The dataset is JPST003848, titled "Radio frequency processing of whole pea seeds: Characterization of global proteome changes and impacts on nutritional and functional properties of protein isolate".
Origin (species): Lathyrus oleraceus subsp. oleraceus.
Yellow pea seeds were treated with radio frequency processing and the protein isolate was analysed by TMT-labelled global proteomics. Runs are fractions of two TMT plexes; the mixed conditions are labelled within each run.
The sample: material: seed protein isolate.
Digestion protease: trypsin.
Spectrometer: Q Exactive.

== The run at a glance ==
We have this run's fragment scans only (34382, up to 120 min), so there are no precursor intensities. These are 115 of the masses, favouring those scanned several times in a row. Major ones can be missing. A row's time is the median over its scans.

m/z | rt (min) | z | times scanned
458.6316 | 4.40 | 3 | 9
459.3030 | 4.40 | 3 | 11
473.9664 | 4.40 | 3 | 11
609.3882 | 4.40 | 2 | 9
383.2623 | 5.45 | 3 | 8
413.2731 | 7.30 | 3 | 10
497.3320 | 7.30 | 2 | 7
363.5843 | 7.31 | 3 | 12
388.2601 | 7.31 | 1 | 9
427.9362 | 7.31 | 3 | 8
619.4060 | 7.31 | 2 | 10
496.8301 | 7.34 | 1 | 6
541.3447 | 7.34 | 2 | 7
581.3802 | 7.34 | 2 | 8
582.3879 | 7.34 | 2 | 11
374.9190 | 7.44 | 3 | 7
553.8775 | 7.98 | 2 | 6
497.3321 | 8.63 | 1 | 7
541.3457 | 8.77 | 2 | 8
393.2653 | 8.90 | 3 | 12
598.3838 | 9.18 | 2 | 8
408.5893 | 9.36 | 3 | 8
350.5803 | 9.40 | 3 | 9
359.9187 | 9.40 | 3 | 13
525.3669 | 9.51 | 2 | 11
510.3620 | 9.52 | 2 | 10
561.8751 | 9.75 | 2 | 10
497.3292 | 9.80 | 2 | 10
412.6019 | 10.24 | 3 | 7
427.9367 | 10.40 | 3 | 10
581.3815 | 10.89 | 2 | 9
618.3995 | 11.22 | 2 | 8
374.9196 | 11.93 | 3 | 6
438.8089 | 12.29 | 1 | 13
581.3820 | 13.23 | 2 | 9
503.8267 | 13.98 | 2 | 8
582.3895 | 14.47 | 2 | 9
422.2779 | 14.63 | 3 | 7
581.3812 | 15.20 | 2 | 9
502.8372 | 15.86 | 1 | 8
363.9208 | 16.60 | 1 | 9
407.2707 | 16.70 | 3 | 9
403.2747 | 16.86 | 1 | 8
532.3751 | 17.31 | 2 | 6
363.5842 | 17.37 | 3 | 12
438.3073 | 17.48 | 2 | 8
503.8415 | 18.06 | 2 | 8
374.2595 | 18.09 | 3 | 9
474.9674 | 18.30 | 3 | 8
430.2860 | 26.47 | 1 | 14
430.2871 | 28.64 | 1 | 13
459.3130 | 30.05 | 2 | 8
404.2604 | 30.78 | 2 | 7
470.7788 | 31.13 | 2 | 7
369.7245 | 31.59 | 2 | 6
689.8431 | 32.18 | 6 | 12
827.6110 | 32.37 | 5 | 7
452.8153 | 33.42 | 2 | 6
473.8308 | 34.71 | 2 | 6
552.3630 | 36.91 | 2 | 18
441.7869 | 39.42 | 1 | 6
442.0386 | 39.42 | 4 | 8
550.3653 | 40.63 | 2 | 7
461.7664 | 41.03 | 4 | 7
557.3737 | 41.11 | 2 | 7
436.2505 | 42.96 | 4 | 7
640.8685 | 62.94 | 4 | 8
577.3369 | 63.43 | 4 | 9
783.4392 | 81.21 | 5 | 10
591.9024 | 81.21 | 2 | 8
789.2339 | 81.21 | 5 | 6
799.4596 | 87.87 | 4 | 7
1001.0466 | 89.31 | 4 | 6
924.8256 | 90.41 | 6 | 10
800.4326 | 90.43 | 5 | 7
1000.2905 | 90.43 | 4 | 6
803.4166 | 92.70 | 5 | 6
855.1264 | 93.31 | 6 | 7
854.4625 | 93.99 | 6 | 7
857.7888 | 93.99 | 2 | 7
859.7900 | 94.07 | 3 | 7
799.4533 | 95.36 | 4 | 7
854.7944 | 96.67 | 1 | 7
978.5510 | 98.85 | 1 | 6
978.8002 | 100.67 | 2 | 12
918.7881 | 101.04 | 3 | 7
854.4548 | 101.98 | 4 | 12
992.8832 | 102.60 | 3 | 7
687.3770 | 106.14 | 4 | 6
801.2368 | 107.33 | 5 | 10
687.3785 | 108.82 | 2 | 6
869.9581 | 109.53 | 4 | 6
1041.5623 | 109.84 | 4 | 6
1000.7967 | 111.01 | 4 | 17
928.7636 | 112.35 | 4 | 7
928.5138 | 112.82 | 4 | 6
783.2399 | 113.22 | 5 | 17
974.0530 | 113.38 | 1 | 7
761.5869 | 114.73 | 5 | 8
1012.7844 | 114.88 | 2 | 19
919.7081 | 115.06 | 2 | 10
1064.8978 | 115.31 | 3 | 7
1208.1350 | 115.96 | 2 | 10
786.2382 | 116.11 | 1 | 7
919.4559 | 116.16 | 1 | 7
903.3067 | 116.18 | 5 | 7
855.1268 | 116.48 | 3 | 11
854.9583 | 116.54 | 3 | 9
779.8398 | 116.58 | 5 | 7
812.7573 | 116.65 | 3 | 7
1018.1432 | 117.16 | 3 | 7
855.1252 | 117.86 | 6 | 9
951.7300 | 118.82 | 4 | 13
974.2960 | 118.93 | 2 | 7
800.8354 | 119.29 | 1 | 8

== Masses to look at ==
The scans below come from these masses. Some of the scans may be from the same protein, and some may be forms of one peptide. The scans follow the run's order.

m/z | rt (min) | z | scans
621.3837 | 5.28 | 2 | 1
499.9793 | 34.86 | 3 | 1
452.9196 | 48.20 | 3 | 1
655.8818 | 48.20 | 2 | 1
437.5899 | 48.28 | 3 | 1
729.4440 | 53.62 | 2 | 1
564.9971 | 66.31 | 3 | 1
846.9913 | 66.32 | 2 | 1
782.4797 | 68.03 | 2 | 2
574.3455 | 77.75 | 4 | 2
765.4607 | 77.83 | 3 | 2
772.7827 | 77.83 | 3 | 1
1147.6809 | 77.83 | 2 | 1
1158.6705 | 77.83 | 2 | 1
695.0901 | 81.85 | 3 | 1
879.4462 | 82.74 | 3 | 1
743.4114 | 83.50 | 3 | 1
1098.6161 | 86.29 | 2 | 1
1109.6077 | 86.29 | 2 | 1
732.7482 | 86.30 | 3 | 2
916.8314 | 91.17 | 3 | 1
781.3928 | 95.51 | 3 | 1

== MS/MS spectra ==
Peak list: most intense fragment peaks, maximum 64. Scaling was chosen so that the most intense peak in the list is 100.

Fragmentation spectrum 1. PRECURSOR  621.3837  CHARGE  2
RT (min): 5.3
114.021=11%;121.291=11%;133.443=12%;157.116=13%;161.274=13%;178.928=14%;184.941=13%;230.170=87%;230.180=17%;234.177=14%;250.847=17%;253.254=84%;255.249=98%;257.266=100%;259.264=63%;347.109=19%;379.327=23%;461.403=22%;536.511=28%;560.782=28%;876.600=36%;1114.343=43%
Plausible peptides: no confident match

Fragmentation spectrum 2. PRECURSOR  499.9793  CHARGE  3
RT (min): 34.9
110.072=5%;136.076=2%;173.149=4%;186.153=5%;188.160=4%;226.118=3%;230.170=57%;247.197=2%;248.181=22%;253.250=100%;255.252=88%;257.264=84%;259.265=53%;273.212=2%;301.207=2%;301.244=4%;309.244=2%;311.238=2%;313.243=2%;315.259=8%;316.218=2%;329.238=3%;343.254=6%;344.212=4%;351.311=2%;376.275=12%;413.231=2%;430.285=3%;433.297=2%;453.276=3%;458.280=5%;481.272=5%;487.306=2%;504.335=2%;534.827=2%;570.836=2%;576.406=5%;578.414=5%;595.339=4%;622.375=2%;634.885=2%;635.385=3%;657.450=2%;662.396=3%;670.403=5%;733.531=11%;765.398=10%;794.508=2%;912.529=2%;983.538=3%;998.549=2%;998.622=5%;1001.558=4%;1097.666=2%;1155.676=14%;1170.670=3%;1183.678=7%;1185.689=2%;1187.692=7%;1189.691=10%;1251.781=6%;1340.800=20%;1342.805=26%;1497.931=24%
Plausible peptides:
- (tmt)-ISGYDK(tmt)K(tmt) (prob. 90%)
Source protein: Protein DJ-1 D (KIW84_054138, A0A9D4WV12)
Peak identities: {"136.076": "imm(Y)", "230.170": "intact tag", "315.259": "a1", "343.254": "b1", "376.275": "y1", "430.285": "b2", "487.306": "b3", "534.827": "y5^2", "733.531": "y2", "765.398": "b5", "1155.676": "y6", "1497.931": "precursor"}

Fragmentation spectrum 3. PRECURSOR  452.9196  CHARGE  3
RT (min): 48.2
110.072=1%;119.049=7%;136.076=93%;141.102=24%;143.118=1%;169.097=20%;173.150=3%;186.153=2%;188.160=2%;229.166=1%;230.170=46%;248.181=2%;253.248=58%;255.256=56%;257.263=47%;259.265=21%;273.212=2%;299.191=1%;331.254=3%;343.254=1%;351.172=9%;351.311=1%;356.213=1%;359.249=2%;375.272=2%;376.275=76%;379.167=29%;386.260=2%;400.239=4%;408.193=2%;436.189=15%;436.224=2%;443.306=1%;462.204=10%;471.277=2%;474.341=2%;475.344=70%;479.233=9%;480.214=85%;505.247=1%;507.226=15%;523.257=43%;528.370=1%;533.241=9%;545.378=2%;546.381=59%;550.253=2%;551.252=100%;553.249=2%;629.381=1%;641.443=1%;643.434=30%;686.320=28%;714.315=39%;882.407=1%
Plausible peptides:
- [+229.1629]-C[+45.9877]TAYPAVK[+229.1629] (prob. 90%)
Source protein: Protein DJ-1 D (KIW84_054138, A0A9D4WV12)
Peak identities: {"136.076": "imm(Y)", "141.102": "int PA-28", "169.097": "int PA", "230.170": "intact tag", "351.172": "a1", "359.249": "y1-17", "376.275": "y1", "379.167": "b1", "462.204": "b2-18", "475.344": "y2", "480.214": "b2", "523.257": "a3", "528.370": "y3-18", "533.241": "b3-18", "546.381": "y3", "551.252": "b3", "643.434": "y4", "686.320": "a4", "714.315": "b4", "882.407": "b6"}

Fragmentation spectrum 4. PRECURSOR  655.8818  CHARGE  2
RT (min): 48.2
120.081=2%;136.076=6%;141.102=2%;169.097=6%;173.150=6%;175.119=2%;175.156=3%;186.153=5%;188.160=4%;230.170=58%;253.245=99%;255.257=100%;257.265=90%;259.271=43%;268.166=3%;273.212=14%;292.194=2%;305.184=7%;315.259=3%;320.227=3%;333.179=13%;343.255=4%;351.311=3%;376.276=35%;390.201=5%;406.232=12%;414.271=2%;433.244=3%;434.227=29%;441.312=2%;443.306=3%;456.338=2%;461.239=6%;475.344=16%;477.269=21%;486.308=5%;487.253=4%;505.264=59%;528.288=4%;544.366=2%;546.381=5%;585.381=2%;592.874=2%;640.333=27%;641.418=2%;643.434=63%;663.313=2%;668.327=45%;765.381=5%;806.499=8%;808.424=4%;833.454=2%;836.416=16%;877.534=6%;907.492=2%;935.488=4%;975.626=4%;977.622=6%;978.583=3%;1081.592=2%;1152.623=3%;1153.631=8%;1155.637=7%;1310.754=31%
Compared with scan 3, this peptide measures about 45.99 Da lighter. Recurring here: scan 3's y1, y2, y3 and y4. Shifted by that mass: scan 3's b1 to 333.179, b2 to 434.227, b3 to 505.264, b4 to 668.327, b6 to 836.416.
Plausible peptides:
- [+229.1629]-CTAYPAVK[+229.1629] (prob. 90%)
Source protein: Protein DJ-1 D (KIW84_054138, A0A9D4WV12)
Peak identities: {"136.076": "imm(Y)", "230.170": "intact tag", "268.166": "int PAV", "305.184": "a1", "333.179": "b1", "376.276": "y1", "406.232": "a2", "434.227": "b2", "475.344": "y2", "477.269": "a3", "487.253": "b3-18", "505.264": "b3", "546.381": "y3", "640.333": "a4", "643.434": "y4", "668.327": "b4", "765.381": "b5", "806.499": "y5", "808.424": "a6", "836.416": "b6", "877.534": "y6", "907.492": "a7", "935.488": "b7", "978.583": "y7", "1310.754": "precursor"}

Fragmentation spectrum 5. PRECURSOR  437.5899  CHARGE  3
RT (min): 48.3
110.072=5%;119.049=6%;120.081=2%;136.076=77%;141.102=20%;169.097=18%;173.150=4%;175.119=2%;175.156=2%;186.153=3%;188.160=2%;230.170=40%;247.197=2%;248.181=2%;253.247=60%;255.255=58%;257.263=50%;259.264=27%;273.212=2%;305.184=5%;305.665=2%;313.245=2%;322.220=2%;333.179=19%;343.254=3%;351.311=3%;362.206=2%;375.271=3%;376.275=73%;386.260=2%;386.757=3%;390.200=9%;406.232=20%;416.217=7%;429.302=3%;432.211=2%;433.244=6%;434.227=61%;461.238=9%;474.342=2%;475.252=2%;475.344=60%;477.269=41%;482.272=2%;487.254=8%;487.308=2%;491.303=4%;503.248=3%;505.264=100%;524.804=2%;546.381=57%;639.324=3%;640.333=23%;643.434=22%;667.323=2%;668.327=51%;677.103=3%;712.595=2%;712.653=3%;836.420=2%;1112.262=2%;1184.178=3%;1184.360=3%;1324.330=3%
The same neutral mass as scan 4, in a different charge state and at about the same time. The peaks in common include that scan's b2, b3, b4, b6, y1, y2, y3 and y4.
Plausible peptides:
- [+229.1629]-CTAYPAVK[+229.1629] (prob. 90%)
Source protein: Protein DJ-1 D (KIW84_054138, A0A9D4WV12)
Peak identities: {"136.076": "imm(Y)", "141.102": "int PA-28", "169.097": "int PA", "230.170": "intact tag", "305.184": "a1", "322.220": "y4^2", "333.179": "b1", "376.275": "y1", "406.232": "a2", "416.217": "b2-18", "434.227": "b2", "475.344": "y2", "477.269": "a3", "487.254": "b3-18", "505.264": "b3", "546.381": "y3", "640.333": "a4", "643.434": "y4", "668.327": "b4", "836.420": "b6"}

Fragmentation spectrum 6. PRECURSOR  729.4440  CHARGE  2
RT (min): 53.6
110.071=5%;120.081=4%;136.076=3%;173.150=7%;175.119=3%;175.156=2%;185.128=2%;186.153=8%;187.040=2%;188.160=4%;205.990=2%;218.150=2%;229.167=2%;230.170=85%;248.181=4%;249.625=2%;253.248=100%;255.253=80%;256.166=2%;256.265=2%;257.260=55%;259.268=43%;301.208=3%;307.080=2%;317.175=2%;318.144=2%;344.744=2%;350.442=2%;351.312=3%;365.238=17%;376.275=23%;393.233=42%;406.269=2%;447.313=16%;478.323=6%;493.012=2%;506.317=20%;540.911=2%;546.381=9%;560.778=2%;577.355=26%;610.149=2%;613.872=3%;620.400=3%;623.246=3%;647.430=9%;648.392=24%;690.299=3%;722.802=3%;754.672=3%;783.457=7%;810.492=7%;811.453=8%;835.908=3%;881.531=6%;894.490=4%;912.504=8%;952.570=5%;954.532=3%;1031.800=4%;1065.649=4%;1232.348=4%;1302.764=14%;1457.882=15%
Plausible peptides:
- (tmt)-YLAAYTVAK(tmt) (prob. 99%)
Source protein: (+)-neomenthol dehydrogenase-like (KIW84_045175, A0A9D5AWV4)
Peak identities: {"136.076": "imm(Y)", "230.170": "intact tag", "256.166": "int LAA", "365.238": "a1", "376.275": "y1", "393.233": "b1", "447.313": "y2", "478.323": "a2", "506.317": "b2", "546.381": "y3", "577.355": "b3", "620.400": "a4", "647.430": "y4", "648.392": "b4", "783.457": "a5", "810.492": "y5", "811.453": "b5", "881.531": "y6", "894.490": "b6-18", "912.504": "b6", "952.570": "y7", "1065.649": "y8", "1457.882": "precursor"}

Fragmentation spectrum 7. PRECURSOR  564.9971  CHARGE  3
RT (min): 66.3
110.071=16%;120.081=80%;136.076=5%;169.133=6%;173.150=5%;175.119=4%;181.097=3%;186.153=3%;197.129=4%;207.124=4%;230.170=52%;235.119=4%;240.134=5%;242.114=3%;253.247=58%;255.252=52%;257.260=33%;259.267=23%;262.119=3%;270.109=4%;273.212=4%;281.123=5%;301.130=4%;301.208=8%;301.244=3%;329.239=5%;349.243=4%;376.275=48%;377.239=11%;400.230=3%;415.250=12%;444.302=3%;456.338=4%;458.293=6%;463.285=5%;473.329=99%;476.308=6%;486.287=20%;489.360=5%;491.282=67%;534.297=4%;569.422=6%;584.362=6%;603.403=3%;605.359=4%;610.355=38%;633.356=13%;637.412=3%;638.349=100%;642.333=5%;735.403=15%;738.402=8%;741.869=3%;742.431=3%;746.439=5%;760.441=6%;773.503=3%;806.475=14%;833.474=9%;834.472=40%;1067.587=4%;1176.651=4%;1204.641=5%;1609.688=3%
Plausible peptides:
- (tmt)-FNFPVVGTEPK(tmt) (prob. 99%)
Source protein: Spermatogenesis-associated protein 20-like TRX domain-containing protein (KIW84_031038, A0A9D4XUR5)
Peak identities: {"120.081": "imm(F)", "169.133": "int PV-28", "197.129": "int PV", "230.170": "intact tag", "262.119": "int NF", "349.243": "a1", "376.275": "y1", "377.239": "b1", "463.285": "a2", "473.329": "y2", "491.282": "b2", "584.362": "y3-18", "610.355": "a3", "638.349": "b3", "735.403": "b4", "742.431": "y5-18", "760.441": "y5", "806.475": "a5", "834.472": "b5"}

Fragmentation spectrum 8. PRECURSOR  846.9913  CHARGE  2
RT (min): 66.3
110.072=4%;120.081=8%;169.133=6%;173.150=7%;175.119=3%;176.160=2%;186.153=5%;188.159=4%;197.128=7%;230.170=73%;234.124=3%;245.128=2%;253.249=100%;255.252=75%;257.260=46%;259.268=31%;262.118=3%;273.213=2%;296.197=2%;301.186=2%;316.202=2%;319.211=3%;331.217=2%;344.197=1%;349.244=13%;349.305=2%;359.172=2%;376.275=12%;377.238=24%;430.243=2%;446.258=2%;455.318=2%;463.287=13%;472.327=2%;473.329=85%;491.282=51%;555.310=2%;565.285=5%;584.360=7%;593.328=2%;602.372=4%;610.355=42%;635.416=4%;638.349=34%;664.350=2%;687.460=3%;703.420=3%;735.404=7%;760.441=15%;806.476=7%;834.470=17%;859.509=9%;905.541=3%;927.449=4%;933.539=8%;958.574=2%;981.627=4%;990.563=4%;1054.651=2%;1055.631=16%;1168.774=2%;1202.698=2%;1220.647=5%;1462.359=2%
Same neutral mass as scan 7, in a different charge state and at about the same time. Recurring here: that scan's b1, b2, b3, b4, b5, y1, y2 and y5.
Plausible peptides:
- (tmt)-FNFPVVGTEPK(tmt) (prob. 99%)
Source protein: Spermatogenesis-associated protein 20-like TRX domain-containing protein (KIW84_031038, A0A9D4XUR5)
Peak identities: {"120.081": "imm(F)", "169.133": "int PV-28", "197.128": "int PV", "230.170": "intact tag", "234.124": "int NF-28", "245.128": "int FP", "262.118": "int NF", "296.197": "int PVV", "344.197": "int FPV", "349.244": "a1", "359.172": "int NFP", "376.275": "y1", "377.238": "b1", "455.318": "y2-18", "463.287": "a2", "473.329": "y2", "491.282": "b2", "584.360": "y3-18", "602.372": "y3", "610.355": "a3", "638.349": "b3", "703.420": "y4", "735.404": "b4", "760.441": "y5", "806.476": "a5", "834.470": "b5", "859.509": "y6", "905.541": "a6", "933.539": "b6", "958.574": "y7", "990.563": "b7", "1055.631": "y8", "1202.698": "y9", "1220.647": "b9"}

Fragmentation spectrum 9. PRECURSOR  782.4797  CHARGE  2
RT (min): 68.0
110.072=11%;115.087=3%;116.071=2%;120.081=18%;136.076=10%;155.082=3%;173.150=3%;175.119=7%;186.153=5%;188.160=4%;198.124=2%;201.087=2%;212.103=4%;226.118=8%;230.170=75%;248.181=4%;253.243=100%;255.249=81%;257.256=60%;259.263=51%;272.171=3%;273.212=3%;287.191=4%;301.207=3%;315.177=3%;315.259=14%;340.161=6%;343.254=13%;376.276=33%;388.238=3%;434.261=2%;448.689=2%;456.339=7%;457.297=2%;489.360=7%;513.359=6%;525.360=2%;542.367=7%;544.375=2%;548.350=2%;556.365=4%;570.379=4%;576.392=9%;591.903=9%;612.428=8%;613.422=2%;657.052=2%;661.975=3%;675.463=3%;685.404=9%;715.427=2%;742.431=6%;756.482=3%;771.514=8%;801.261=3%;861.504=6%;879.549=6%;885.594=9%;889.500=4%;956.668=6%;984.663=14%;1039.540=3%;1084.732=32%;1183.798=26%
Plausible peptides:
- (tmt)-LLNDGFVSIK(tmt) (prob. 99%)
Source protein: Spermatogenesis-associated protein 20-like TRX domain-containing protein (KIW84_031038, A0A9D4XUR5)
Peak identities: {"120.081": "imm(F)", "230.170": "intact tag", "315.259": "a1", "343.254": "b1", "376.276": "y1", "456.339": "b2", "489.360": "y2", "570.379": "b3", "576.392": "y3", "675.463": "y4", "685.404": "b4", "742.431": "b5", "861.504": "a6", "879.549": "y6", "889.500": "b6"}

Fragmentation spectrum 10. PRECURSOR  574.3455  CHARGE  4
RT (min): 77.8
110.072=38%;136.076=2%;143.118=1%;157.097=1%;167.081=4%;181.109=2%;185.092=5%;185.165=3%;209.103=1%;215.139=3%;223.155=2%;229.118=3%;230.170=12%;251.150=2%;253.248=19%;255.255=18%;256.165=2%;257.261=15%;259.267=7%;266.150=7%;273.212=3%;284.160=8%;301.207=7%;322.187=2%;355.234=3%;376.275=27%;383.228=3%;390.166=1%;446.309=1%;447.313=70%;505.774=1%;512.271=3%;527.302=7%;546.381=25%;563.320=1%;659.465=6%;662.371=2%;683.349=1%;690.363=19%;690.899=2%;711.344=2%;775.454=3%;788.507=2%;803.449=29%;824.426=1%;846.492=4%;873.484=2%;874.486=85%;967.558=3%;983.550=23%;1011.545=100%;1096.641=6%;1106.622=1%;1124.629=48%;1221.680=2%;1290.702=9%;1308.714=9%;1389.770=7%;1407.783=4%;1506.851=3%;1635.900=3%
Plausible peptides:
- (tmt)-APEYLAHIPSVVELVAK(tmt) (prob. 99%)
Source protein: Protein DJ-1 D (KIW84_054138, A0A9D4WV12)
Peak identities: {"110.072": "imm(H)", "136.076": "imm(Y)", "157.097": "int PS-28", "167.081": "int PS-18", "181.109": "int AH-28", "185.092": "int PS", "209.103": "int AH", "223.155": "int HI-28", "229.118": "int VE", "230.170": "intact tag", "251.150": "int HI", "266.150": "int PSV-18", "273.212": "a1", "284.160": "int PSV", "301.207": "b1", "322.187": "int LAH", "376.275": "y1", "383.228": "int PSVV", "390.166": "int PEY", "447.313": "y2", "512.271": "int PSVVE", "527.302": "b3", "546.381": "y3", "659.465": "y4", "662.371": "a4", "690.363": "b4", "711.344": "int PEYLAH", "775.454": "a5", "788.507": "y5", "803.449": "b5", "846.492": "a6", "874.486": "b6", "983.550": "a7", "1011.545": "b7", "1096.641": "a8", "1106.622": "b8-18", "1124.629": "b8", "1221.680": "b9", "1290.702": "b10-18", "1308.714": "b10", "1389.770": "b11-18", "1407.783": "b11", "1506.851": "b12", "1635.900": "b13"}

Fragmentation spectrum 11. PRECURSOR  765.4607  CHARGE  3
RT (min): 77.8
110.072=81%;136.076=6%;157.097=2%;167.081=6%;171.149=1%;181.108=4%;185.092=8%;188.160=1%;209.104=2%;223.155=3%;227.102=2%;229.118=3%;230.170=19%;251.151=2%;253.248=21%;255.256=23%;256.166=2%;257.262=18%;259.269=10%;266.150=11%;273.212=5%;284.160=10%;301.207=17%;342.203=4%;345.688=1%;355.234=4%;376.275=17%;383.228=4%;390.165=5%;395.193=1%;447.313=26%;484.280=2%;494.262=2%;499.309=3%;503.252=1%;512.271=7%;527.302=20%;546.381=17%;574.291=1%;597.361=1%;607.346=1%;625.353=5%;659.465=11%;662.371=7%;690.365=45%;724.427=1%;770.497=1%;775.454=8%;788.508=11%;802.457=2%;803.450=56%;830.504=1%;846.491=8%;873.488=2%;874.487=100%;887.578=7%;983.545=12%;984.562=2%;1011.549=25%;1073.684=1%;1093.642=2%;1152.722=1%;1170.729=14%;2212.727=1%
The same neutral mass as scan 10, in a different charge state and at about the same time. The peaks in common include that scan's b5, b6, b7, y1, y2, y3, y4 and y5.
Plausible peptides:
- (tmt)-APEYLAHIPSVVELVAK(tmt) (prob. 99%)
Source protein: Protein DJ-1 D (KIW84_054138, A0A9D4WV12)
Peak identities: {"110.072": "imm(H)", "136.076": "imm(Y)", "157.097": "int PS-28", "167.081": "int PS-18", "181.108": "int AH-28", "185.092": "int PS", "209.104": "int AH", "223.155": "int HI-28", "227.102": "int PE", "229.118": "int VE", "230.170": "intact tag", "251.151": "int HI", "266.150": "int PSV-18", "273.212": "a1", "284.160": "int PSV", "301.207": "b1", "342.203": "int VEL", "376.275": "y1", "383.228": "int PSVV", "390.165": "int PEY", "447.313": "y2", "499.309": "a3", "503.252": "int PEYL", "512.271": "int PSVVE", "527.302": "b3", "546.381": "y3", "574.291": "int PEYLA", "625.353": "int PSVVEL", "659.465": "y4", "662.371": "a4", "690.365": "b4", "770.497": "y5-18", "775.454": "a5", "788.508": "y5", "803.450": "b5", "846.491": "a6", "874.487": "b6", "887.578": "y6", "983.545": "a7", "1011.549": "b7", "1073.684": "y8", "1152.722": "y9-18", "1170.729": "y9"}

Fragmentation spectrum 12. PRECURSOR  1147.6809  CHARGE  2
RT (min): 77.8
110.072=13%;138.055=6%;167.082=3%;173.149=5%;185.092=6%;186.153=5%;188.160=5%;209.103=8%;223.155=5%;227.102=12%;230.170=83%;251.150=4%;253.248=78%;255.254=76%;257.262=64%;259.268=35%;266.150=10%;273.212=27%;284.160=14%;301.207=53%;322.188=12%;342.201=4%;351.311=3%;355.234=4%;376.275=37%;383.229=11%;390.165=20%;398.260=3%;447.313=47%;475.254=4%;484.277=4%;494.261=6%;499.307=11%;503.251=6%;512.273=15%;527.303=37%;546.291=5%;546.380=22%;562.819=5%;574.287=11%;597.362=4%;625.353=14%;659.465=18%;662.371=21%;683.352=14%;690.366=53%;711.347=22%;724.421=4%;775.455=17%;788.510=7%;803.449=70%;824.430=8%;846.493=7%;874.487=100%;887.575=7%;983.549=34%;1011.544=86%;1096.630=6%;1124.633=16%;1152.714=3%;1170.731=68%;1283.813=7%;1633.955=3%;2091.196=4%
Same neutral mass as scan 10, at another charge and at about the same time. Shared peaks include that scan's b6, b7, b8, y1, y2, y3, y4 and y5.
Plausible peptides:
- (tmt)-APEYLAHIPSVVELVAK(tmt) (prob. 99%)
Source protein: Protein DJ-1 D (KIW84_054138, A0A9D4WV12)
Peak identities: {"110.072": "imm(H)", "167.082": "int PS-18", "185.092": "int PS", "209.103": "int AH", "223.155": "int HI-28", "227.102": "int PE", "230.170": "intact tag", "251.150": "int HI", "266.150": "int PSV-18", "273.212": "a1", "284.160": "int PSV", "301.207": "b1", "322.188": "int LAH", "342.201": "int VEL", "376.275": "y1", "383.229": "int PSVV", "390.165": "int PEY", "398.260": "b2", "447.313": "y2", "499.307": "a3", "503.251": "int PEYL", "512.273": "int PSVVE", "527.303": "b3", "546.380": "y3", "562.819": "b8^2", "574.287": "int PEYLA", "625.353": "int PSVVEL", "659.465": "y4", "662.371": "a4", "690.366": "b4", "711.347": "int PEYLAH", "775.455": "a5", "788.510": "y5", "803.449": "b5", "846.493": "a6", "874.487": "b6", "887.575": "y6", "983.549": "a7", "1011.544": "b7", "1096.630": "a8", "1124.633": "b8", "1152.714": "y9-18", "1170.731": "y9", "1283.813": "y10"}

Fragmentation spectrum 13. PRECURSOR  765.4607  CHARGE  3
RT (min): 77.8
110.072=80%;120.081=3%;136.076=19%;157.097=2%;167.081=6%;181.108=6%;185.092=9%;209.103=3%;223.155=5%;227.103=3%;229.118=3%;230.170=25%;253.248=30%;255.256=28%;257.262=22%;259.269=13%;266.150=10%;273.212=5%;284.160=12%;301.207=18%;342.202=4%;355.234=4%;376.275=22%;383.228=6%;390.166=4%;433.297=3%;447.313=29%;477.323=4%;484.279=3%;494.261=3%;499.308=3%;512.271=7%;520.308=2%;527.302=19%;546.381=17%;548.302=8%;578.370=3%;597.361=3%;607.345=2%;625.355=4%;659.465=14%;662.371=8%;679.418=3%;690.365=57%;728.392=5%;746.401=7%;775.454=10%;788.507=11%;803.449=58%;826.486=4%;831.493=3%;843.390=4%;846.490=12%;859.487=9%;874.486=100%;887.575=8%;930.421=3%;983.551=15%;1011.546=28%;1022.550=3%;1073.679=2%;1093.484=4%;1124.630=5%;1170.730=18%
Same precursor as scan 11 and at about the same time. The peaks in common include that scan's y1, y2, y3, y4, y5, y6, y8 and y9.
Plausible peptides:
- (tmt)-APEYLAHIPSVVELVAK(tmt) (prob. 99%)
Source protein: Protein DJ-1 D (KIW84_054138, A0A9D4WV12)
Peak identities: {"110.072": "imm(H)", "136.076": "imm(Y)", "157.097": "int PS-28", "167.081": "int PS-18", "181.108": "int AH-28", "185.092": "int PS", "209.103": "int AH", "227.103": "int PE", "229.118": "int VE", "230.170": "intact tag", "266.150": "int PSV-18", "273.212": "a1", "284.160": "int PSV", "301.207": "b1", "342.202": "int VEL", "376.275": "y1", "383.228": "int PSVV", "390.166": "int PEY", "447.313": "y2", "499.308": "a3", "512.271": "int PSVVE", "527.302": "b3", "546.381": "y3", "625.355": "int PSVVEL", "659.465": "y4", "662.371": "a4", "690.365": "b4", "775.454": "a5", "788.507": "y5", "803.449": "b5", "846.490": "a6", "874.486": "b6", "887.575": "y6", "983.551": "a7", "1011.546": "b7", "1073.679": "y8", "1124.630": "b8", "1170.730": "y9"}

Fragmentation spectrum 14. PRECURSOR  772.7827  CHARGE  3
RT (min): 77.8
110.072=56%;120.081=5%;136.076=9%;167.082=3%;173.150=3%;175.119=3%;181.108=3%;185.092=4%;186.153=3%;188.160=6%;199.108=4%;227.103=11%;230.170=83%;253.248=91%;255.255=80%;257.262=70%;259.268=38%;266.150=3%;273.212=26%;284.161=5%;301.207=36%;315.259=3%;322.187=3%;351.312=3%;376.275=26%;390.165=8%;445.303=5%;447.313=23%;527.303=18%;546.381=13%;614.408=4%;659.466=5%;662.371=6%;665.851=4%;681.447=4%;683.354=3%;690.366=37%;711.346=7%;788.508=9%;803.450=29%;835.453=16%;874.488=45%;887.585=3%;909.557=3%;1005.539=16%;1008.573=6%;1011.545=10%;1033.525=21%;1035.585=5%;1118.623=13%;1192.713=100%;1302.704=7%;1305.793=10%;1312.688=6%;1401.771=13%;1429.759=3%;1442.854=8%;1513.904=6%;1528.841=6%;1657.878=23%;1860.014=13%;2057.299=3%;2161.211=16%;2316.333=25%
Plausible peptides: unassigned

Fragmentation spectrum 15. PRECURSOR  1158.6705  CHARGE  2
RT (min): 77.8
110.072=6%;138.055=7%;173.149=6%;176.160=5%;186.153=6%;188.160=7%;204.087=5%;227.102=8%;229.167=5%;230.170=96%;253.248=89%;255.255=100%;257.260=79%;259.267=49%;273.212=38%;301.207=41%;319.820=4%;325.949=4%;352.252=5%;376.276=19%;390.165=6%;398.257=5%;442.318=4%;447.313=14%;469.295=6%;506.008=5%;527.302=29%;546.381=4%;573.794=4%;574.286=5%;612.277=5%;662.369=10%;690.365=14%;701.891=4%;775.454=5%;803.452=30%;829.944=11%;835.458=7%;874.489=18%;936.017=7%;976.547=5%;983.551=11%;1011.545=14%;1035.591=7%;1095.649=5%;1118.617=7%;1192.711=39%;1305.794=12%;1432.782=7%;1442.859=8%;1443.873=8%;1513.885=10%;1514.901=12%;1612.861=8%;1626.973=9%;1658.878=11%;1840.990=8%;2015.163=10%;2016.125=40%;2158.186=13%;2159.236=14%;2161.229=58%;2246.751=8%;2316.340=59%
Compared with scan 11, this peptide measures about 21.97 Da heavier. The peaks in common include scan 11's b3, b4, b5, b6, b7, y1, y2 and y3. Shifted by that mass: scan 11's y8 to 1095.649, y9 to 1192.711.
Plausible peptides:
- (tmt)-APEYLAHIPSVVELVAK(tmt) plus a sodium ion in place of a proton (+21.982 Da), site not determined (prob. 90%)
Source protein: Protein DJ-1 D (KIW84_054138, A0A9D4WV12)
Peak identities: {"110.072": "imm(H)", "230.170": "intact tag", "273.212": "a1", "301.207": "b1", "376.276": "y1", "390.165": "int PEY", "398.257": "b2", "447.313": "y2", "527.302": "b3", "546.381": "y3", "574.286": "int PEYLA", "662.369": "a4", "690.365": "b4", "775.454": "a5", "803.452": "b5", "874.489": "b6", "983.551": "a7", "1011.545": "b7", "1095.649": "y8", "1192.711": "y9", "1305.794": "y10", "1442.859": "y11", "1443.873": "y11+i", "1513.885": "y12", "1514.901": "y12+i", "1626.973": "y13", "2016.125": "y16", "2316.340": "precursor"}

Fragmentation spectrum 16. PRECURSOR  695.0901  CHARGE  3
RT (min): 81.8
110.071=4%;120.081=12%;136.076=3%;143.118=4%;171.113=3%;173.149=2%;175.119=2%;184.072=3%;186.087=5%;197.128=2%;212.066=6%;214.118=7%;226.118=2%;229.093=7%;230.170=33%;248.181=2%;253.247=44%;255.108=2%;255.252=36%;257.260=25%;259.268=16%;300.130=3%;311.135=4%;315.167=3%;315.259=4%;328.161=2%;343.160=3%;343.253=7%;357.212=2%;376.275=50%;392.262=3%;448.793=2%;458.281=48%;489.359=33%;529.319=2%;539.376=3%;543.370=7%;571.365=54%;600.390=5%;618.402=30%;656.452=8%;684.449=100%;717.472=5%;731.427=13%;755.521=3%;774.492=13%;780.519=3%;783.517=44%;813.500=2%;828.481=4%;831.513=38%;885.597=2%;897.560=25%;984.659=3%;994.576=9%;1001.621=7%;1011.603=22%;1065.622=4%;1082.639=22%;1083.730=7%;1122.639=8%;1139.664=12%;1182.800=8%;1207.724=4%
Plausible peptides:
- (tmt)-LDILVNNAGIGGVEIK(tmt) (prob. 99%)
Source protein: (+)-neomenthol dehydrogenase-like (KIW84_045175, A0A9D5AWV4)
Peak identities: {"143.118": "int GI-28", "171.113": "int GI", "186.087": "int NA", "214.118": "int VN", "229.093": "int NN", "230.170": "intact tag", "300.130": "int NNA", "315.259": "a1", "328.161": "int VNN", "343.160": "int GGVE", "343.253": "b1", "376.275": "y1", "458.281": "b2", "489.359": "y2", "543.370": "a3", "571.365": "b3", "600.390": "y3-18", "618.402": "y3", "656.452": "a4", "684.449": "b4", "717.472": "y4", "755.521": "a5", "774.492": "y5", "783.517": "b5", "813.500": "y14^2", "831.513": "y6", "897.560": "b6", "994.576": "b7-17", "1001.621": "y8", "1011.603": "b7", "1065.622": "b8-17", "1082.639": "b8", "1122.639": "b9-17", "1139.664": "b9"}

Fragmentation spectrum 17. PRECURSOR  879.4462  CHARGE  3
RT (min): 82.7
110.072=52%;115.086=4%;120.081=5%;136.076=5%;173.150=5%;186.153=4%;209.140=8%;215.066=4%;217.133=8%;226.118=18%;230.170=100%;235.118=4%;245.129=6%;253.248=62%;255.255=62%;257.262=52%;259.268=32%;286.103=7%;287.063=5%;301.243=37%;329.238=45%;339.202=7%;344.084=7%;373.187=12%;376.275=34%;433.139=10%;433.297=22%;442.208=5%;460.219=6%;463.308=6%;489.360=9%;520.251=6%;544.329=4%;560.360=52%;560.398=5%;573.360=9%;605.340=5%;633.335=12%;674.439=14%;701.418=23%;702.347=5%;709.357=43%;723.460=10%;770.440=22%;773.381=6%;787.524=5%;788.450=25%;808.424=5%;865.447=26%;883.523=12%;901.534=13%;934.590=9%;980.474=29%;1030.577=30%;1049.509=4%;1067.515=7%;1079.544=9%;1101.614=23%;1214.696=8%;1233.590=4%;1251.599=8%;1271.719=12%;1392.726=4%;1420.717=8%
Plausible peptides:
- [+229.1629]-VPFQSLEALGC[+45.9877]HVDGVC[+45.9877]PSK[+229.1629] (prob. 90%)
Source protein: Protein DJ-1 D (KIW84_054138, A0A9D4WV12)
Peak identities: {"110.072": "imm(H)", "120.081": "imm(F)", "217.133": "int PF-28", "230.170": "intact tag", "245.129": "int PF", "287.063": "int C[+45.9877]H", "301.243": "a1", "329.238": "b1", "344.084": "int GC[+45.9877]H", "373.187": "int PFQ", "376.275": "y1", "460.219": "int PFQS", "463.308": "y2", "560.360": "y3", "573.360": "b3", "701.418": "b4", "702.347": "int PFQSLE", "709.357": "y4", "770.440": "b5-18", "788.450": "b5", "808.424": "y5", "865.447": "y6", "883.523": "b6-18", "901.534": "b6", "980.474": "y7", "1030.577": "b7", "1079.544": "y8", "1101.614": "b8", "1214.696": "b9", "1271.719": "b10", "1392.726": "a11", "1420.717": "b11"}

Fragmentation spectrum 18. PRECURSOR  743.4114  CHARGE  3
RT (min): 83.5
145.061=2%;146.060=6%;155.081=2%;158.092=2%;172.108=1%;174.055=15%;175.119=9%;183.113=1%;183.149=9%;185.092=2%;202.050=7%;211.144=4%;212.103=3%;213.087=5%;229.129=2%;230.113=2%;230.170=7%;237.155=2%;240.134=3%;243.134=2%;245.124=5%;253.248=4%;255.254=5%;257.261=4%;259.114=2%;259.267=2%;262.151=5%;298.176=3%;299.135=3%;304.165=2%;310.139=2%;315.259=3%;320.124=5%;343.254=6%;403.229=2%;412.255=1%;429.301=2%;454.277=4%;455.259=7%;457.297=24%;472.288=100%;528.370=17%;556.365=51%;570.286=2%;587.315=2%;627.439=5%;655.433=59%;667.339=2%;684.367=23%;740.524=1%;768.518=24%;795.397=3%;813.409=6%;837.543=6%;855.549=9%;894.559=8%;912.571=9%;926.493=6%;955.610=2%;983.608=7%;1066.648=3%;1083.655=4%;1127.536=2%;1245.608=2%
Plausible peptides:
- (tmt)-LNVVLSGATW(diox)LEPDPISR (prob. 90%)
Source protein: Protein DJ-1 D (KIW84_054138, A0A9D4WV12)
Peak identities: {"145.061": "int SG", "158.092": "y1-17", "175.119": "y1", "183.149": "int PI-28", "185.092": "int PD-28", "211.144": "int PI", "212.103": "int GAT-18", "213.087": "int PD", "230.113": "int GAT", "230.170": "intact tag", "243.134": "int LE", "245.124": "y2-17", "262.151": "y2", "298.176": "int PIS", "310.139": "int PDP", "315.259": "a1", "320.124": "int TW(diox)", "343.254": "b1", "429.301": "a2", "454.277": "y4-18", "455.259": "y4-17", "457.297": "b2", "472.288": "y4", "528.370": "a3", "556.365": "b3", "570.286": "y5-17", "587.315": "y5", "627.439": "a4", "655.433": "b4", "667.339": "y6-17", "684.367": "y6", "740.524": "a5", "768.518": "b5", "795.397": "y7-18", "813.409": "y7", "837.543": "b6-18", "855.549": "b6", "894.559": "b7-18", "912.571": "b7", "926.493": "y8", "955.610": "a8", "983.608": "b8", "1066.648": "b9-18", "1127.536": "y9-17", "1245.608": "y10"}

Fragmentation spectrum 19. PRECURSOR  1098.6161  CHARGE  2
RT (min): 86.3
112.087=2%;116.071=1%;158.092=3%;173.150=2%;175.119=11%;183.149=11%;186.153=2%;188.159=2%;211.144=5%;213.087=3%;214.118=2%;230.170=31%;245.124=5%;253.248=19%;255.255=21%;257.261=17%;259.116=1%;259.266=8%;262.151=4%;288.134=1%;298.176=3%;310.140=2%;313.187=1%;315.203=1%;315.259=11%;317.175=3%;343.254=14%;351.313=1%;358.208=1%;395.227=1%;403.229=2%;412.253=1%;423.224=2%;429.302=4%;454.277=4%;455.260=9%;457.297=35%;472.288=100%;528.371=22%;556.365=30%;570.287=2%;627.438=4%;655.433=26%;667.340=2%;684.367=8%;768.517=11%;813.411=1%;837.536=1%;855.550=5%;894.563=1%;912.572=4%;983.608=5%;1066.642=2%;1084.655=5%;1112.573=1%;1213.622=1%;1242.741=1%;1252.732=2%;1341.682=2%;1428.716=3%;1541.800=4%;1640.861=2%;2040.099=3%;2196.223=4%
Compared with scan 18, this peptide measures about 31.99 Da lighter. Recurring here: scan 18's b6, b7, b8, y1, y2, y4, y6 and y7. Moved by the same mass: that scan's y10 to 1213.622.
Plausible peptides:
- (tmt)-LNVVLSGATWLEPDPISR (prob. 99%)
Source protein: Protein DJ-1 D (KIW84_054138, A0A9D4WV12)
Peak identities: {"112.087": "imm(R-17)", "158.092": "y1-17", "175.119": "y1", "183.149": "int PI-28", "211.144": "int PI", "213.087": "int PD", "214.118": "int NV", "230.170": "intact tag", "245.124": "y2-17", "262.151": "y2", "288.134": "int TW", "298.176": "int PIS", "310.140": "int PDP", "313.187": "int NVV", "315.259": "a1", "343.254": "b1", "358.208": "y3-17", "423.224": "int PDPI", "429.302": "a2", "454.277": "y4-18", "455.260": "y4-17", "457.297": "b2", "472.288": "y4", "528.371": "a3", "556.365": "b3", "570.287": "y5-17", "627.438": "a4", "655.433": "b4", "667.340": "y6-17", "684.367": "y6", "768.517": "b5", "813.411": "y7", "837.536": "b6-18", "855.550": "b6", "894.563": "b7-18", "912.572": "b7", "983.608": "b8", "1066.642": "b9-18", "1084.655": "b9", "1112.573": "y9", "1213.622": "y10", "1252.732": "b10-18", "1341.682": "y12", "1428.716": "y13", "1541.800": "y14", "1640.861": "y15", "2196.223": "precursor"}

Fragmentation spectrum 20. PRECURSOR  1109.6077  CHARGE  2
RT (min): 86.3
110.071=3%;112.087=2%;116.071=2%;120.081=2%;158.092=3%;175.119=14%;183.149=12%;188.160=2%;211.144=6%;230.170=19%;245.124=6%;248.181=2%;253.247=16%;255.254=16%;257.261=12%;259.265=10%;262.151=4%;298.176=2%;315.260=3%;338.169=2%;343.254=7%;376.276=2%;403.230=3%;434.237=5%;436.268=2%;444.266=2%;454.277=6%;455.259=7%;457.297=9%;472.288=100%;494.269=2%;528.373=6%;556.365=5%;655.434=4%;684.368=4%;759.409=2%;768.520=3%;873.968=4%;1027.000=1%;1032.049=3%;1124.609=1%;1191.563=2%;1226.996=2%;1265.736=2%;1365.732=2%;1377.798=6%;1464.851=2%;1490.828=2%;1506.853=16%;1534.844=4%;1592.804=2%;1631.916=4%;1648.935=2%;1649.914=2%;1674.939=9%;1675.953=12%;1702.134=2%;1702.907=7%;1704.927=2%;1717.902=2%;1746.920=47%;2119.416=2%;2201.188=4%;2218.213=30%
Relative to scan 19, this peptide measures about 21.98 Da heavier. Recurring here: that scan's b2, b3, b4, b5, y1, y2, y4 and y6.
Plausible peptides:
- (tmt)-LNVVLSGATWLEPDPISR and a sodium ion in place of a proton (+21.982 Da), position not fixed by the fragments (prob. 90%)
Source protein: Protein DJ-1 D (KIW84_054138, A0A9D4WV12)
Peak identities: {"112.087": "imm(R-17)", "158.092": "y1-17", "175.119": "y1", "183.149": "int PI-28", "211.144": "int PI", "230.170": "intact tag", "245.124": "y2-17", "262.151": "y2", "298.176": "int PIS", "315.260": "a1", "343.254": "b1", "454.277": "y4-18", "455.259": "y4-17", "457.297": "b2", "472.288": "y4", "528.373": "a3", "556.365": "b3", "655.434": "b4", "684.368": "y6", "768.520": "b5", "1506.853": "a12", "1534.844": "b12", "1746.920": "b14", "2218.213": "precursor"}

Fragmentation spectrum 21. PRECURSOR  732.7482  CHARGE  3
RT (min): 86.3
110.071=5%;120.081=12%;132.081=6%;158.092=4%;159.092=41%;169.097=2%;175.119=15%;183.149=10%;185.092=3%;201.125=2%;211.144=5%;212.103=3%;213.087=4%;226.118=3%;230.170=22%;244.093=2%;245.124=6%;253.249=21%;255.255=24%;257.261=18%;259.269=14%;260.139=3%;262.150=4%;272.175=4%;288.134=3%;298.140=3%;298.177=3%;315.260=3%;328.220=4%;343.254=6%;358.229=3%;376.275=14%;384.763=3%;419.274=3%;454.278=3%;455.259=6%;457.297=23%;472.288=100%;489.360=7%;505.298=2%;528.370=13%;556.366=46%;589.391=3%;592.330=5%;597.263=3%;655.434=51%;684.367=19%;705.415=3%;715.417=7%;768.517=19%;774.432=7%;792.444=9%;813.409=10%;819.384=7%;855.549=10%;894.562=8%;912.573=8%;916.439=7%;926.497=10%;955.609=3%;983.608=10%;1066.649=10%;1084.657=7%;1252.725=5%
The same neutral mass as scan 19, in a different charge state and at about the same time. Recurring here: that scan's b7, b8, b9, y1, y2, y4, y6 and y7.
Plausible peptides:
- (tmt)-LNVVLSGATWLEPDPISR (prob. 99%)
Source protein: Protein DJ-1 D (KIW84_054138, A0A9D4WV12)
Peak identities: {"158.092": "y1-17", "159.092": "imm(W)", "175.119": "y1", "183.149": "int PI-28", "185.092": "int PD-28", "201.125": "int LS", "211.144": "int PI", "213.087": "int PD", "230.170": "intact tag", "245.124": "y2-17", "260.139": "int TW-28", "262.150": "y2", "288.134": "int TW", "298.177": "int PIS", "315.260": "a1", "343.254": "b1", "454.278": "y4-18", "455.259": "y4-17", "457.297": "b2", "472.288": "y4", "528.370": "a3", "556.366": "b3", "655.434": "b4", "684.367": "y6", "768.517": "b5", "813.409": "y7", "855.549": "b6", "894.562": "b7-18", "912.573": "b7", "926.497": "y8", "955.609": "a8", "983.608": "b8", "1066.649": "b9-18", "1084.657": "b9", "1252.725": "b10-18"}

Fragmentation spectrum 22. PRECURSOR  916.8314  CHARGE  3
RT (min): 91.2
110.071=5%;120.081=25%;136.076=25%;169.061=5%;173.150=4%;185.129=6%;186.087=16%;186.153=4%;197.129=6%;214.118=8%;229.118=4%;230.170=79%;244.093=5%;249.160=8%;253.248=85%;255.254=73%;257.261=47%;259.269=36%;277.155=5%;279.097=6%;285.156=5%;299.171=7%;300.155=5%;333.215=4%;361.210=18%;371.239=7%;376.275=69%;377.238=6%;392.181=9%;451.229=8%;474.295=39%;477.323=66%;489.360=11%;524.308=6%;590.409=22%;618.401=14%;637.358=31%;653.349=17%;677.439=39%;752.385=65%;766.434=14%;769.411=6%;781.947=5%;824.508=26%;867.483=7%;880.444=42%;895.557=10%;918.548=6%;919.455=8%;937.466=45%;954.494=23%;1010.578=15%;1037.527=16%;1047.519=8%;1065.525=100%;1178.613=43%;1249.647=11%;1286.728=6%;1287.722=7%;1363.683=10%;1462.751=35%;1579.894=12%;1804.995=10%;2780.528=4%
Plausible peptides:
- (tmt)-MLYDQGQLANVYLDAFSITK(tmt) (prob. 99%)
Source protein: Spermatogenesis-associated protein 20-like TRX domain-containing protein (KIW84_031038, A0A9D4XUR5)
Peak identities: {"120.081": "imm(F)", "136.076": "imm(Y)", "185.129": "int LA", "186.087": "int QG", "214.118": "int NV", "229.118": "int LD", "230.170": "intact tag", "244.093": "int DQ", "249.160": "int LY-28", "277.155": "int LY", "279.097": "int YD", "285.156": "int ANV", "299.171": "int GQL", "300.155": "int LDA", "333.215": "a1", "361.210": "b1", "376.275": "y1", "392.181": "int LYD", "474.295": "b2", "477.323": "y2", "590.409": "y3", "637.358": "b3", "677.439": "y4", "752.385": "b4", "824.508": "y5", "880.444": "b5", "919.455": "b6-18", "937.466": "b6", "1010.578": "y7", "1037.527": "a7", "1047.519": "b7-18", "1065.525": "b7", "1178.613": "b8", "1249.647": "b9", "1286.728": "y9", "1287.722": "y9+i", "1363.683": "b10", "1462.751": "b11"}

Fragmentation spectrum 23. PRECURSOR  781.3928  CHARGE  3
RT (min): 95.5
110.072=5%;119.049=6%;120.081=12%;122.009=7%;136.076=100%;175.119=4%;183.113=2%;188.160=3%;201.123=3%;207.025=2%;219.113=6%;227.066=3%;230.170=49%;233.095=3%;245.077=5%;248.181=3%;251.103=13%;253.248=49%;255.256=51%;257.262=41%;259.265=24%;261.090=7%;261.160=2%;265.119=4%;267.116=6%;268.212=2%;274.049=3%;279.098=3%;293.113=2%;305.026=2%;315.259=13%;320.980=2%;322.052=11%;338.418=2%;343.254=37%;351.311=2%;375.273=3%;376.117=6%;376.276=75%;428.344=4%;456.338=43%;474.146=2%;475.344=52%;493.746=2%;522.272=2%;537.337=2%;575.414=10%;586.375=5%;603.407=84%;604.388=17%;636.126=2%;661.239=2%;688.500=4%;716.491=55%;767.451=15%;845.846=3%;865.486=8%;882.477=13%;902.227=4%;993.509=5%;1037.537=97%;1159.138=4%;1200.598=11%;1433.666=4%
Plausible peptides:
- [+229.1629]-ILFIC[+45.9877]GDYMEDYEVK[+229.1629] (prob. 90%)
Source protein: Protein DJ-1 D (KIW84_054138, A0A9D4WV12)
Peak identities: {"120.081": "imm(F)", "136.076": "imm(Y)", "207.025": "int C[+45.9877]G", "227.066": "int ED-18", "230.170": "intact tag", "233.095": "int ME-28", "245.077": "int ED", "251.103": "int DY-28", "261.090": "int ME", "261.160": "int LF", "265.119": "int YE-28", "279.098": "int DY", "293.113": "int YE", "315.259": "a1", "322.052": "int C[+45.9877]GD", "343.254": "b1", "376.117": "int MED", "376.276": "y1", "428.344": "a2", "456.338": "b2", "475.344": "y2", "575.414": "a3", "586.375": "y3-18", "603.407": "b3", "604.388": "y3", "688.500": "a4", "716.491": "b4", "767.451": "y4", "865.486": "b5", "882.477": "y5", "993.509": "y6-18", "1037.537": "b7", "1200.598": "b8"}

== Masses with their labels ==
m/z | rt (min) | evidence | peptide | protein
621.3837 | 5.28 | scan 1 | not assigned | -
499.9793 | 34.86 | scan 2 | (tmt)-ISGYDK(tmt)K(tmt) | Protein DJ-1 D (A0A9D4WV12)
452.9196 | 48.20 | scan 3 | [+229.1629]-C[+45.9877]TAYPAVK[+229.1629] | Protein DJ-1 D (A0A9D4WV12)
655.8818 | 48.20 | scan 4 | [+229.1629]-CTAYPAVK[+229.1629] | Protein DJ-1 D (A0A9D4WV12)
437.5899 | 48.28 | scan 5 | [+229.1629]-CTAYPAVK[+229.1629] | Protein DJ-1 D (A0A9D4WV12)
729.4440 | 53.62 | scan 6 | (tmt)-YLAAYTVAK(tmt) | (+)-neomenthol dehydrogenase-like (A0A9D5AWV4)
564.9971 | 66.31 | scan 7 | (tmt)-FNFPVVGTEPK(tmt) | Spermatogenesis-associated protein 20-like TRX domain-containing protein (A0A9D4XUR5)
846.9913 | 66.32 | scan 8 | (tmt)-FNFPVVGTEPK(tmt) | Spermatogenesis-associated protein 20-like TRX domain-containing protein (A0A9D4XUR5)
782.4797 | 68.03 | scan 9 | (tmt)-LLNDGFVSIK(tmt) | Spermatogenesis-associated protein 20-like TRX domain-containing protein (A0A9D4XUR5)
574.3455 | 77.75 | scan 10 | (tmt)-APEYLAHIPSVVELVAK(tmt) | Protein DJ-1 D (A0A9D4WV12)
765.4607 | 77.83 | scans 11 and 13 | (tmt)-APEYLAHIPSVVELVAK(tmt) | Protein DJ-1 D (A0A9D4WV12)
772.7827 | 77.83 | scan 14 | not assigned | -
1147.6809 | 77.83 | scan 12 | (tmt)-APEYLAHIPSVVELVAK(tmt) | Protein DJ-1 D (A0A9D4WV12)
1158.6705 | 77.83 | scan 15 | (tmt)-APEYLAHIPSVVELVAK(tmt) with a sodium ion in place of a proton (+21.982 Da) (unlocalised) | Protein DJ-1 D (A0A9D4WV12)
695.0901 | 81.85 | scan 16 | (tmt)-LDILVNNAGIGGVEIK(tmt) | (+)-neomenthol dehydrogenase-like (A0A9D5AWV4)
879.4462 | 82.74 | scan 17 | [+229.1629]-VPFQSLEALGC[+45.9877]HVDGVC[+45.9877]PSK[+229.1629] | Protein DJ-1 D (A0A9D4WV12)
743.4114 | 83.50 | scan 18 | (tmt)-LNVVLSGATW(diox)LEPDPISR | Protein DJ-1 D (A0A9D4WV12)
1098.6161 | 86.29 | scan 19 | (tmt)-LNVVLSGATWLEPDPISR | Protein DJ-1 D (A0A9D4WV12)
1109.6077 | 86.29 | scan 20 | (tmt)-LNVVLSGATWLEPDPISR with a sodium ion in place of a proton (+21.982 Da) (unlocalised) | Protein DJ-1 D (A0A9D4WV12)
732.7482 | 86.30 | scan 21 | (tmt)-LNVVLSGATWLEPDPISR | Protein DJ-1 D (A0A9D4WV12)
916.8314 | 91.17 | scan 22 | (tmt)-MLYDQGQLANVYLDAFSITK(tmt) | Spermatogenesis-associated protein 20-like TRX domain-containing protein (A0A9D4XUR5)
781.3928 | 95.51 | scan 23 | [+229.1629]-ILFIC[+45.9877]GDYMEDYEVK[+229.1629] | Protein DJ-1 D (A0A9D4WV12)

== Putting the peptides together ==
- Scans 2, 3, 4, 5, 10, 11, 12, 13, 15, 17, 18, 19, 20, 21 and 23: 6 peptides of Protein DJ-1 D (KIW84_054138, A0A9D4WV12). These scans cover residues 91-107, 192-233 and 329-354 of its 387 residues.
- Scans 6 and 16: 2 peptides of (+)-neomenthol dehydrogenase-like (KIW84_045175, A0A9D5AWV4). These scans cover residues 86-101 and 220-228 of its 299 residues.
- Scans 7, 8, 9 and 22: 3 peptides of Spermatogenesis-associated protein 20-like TRX domain-containing protein (KIW84_031038, A0A9D4XUR5). These scans cover residues 117-126, 326-345 and 517-527 of its 792 residues.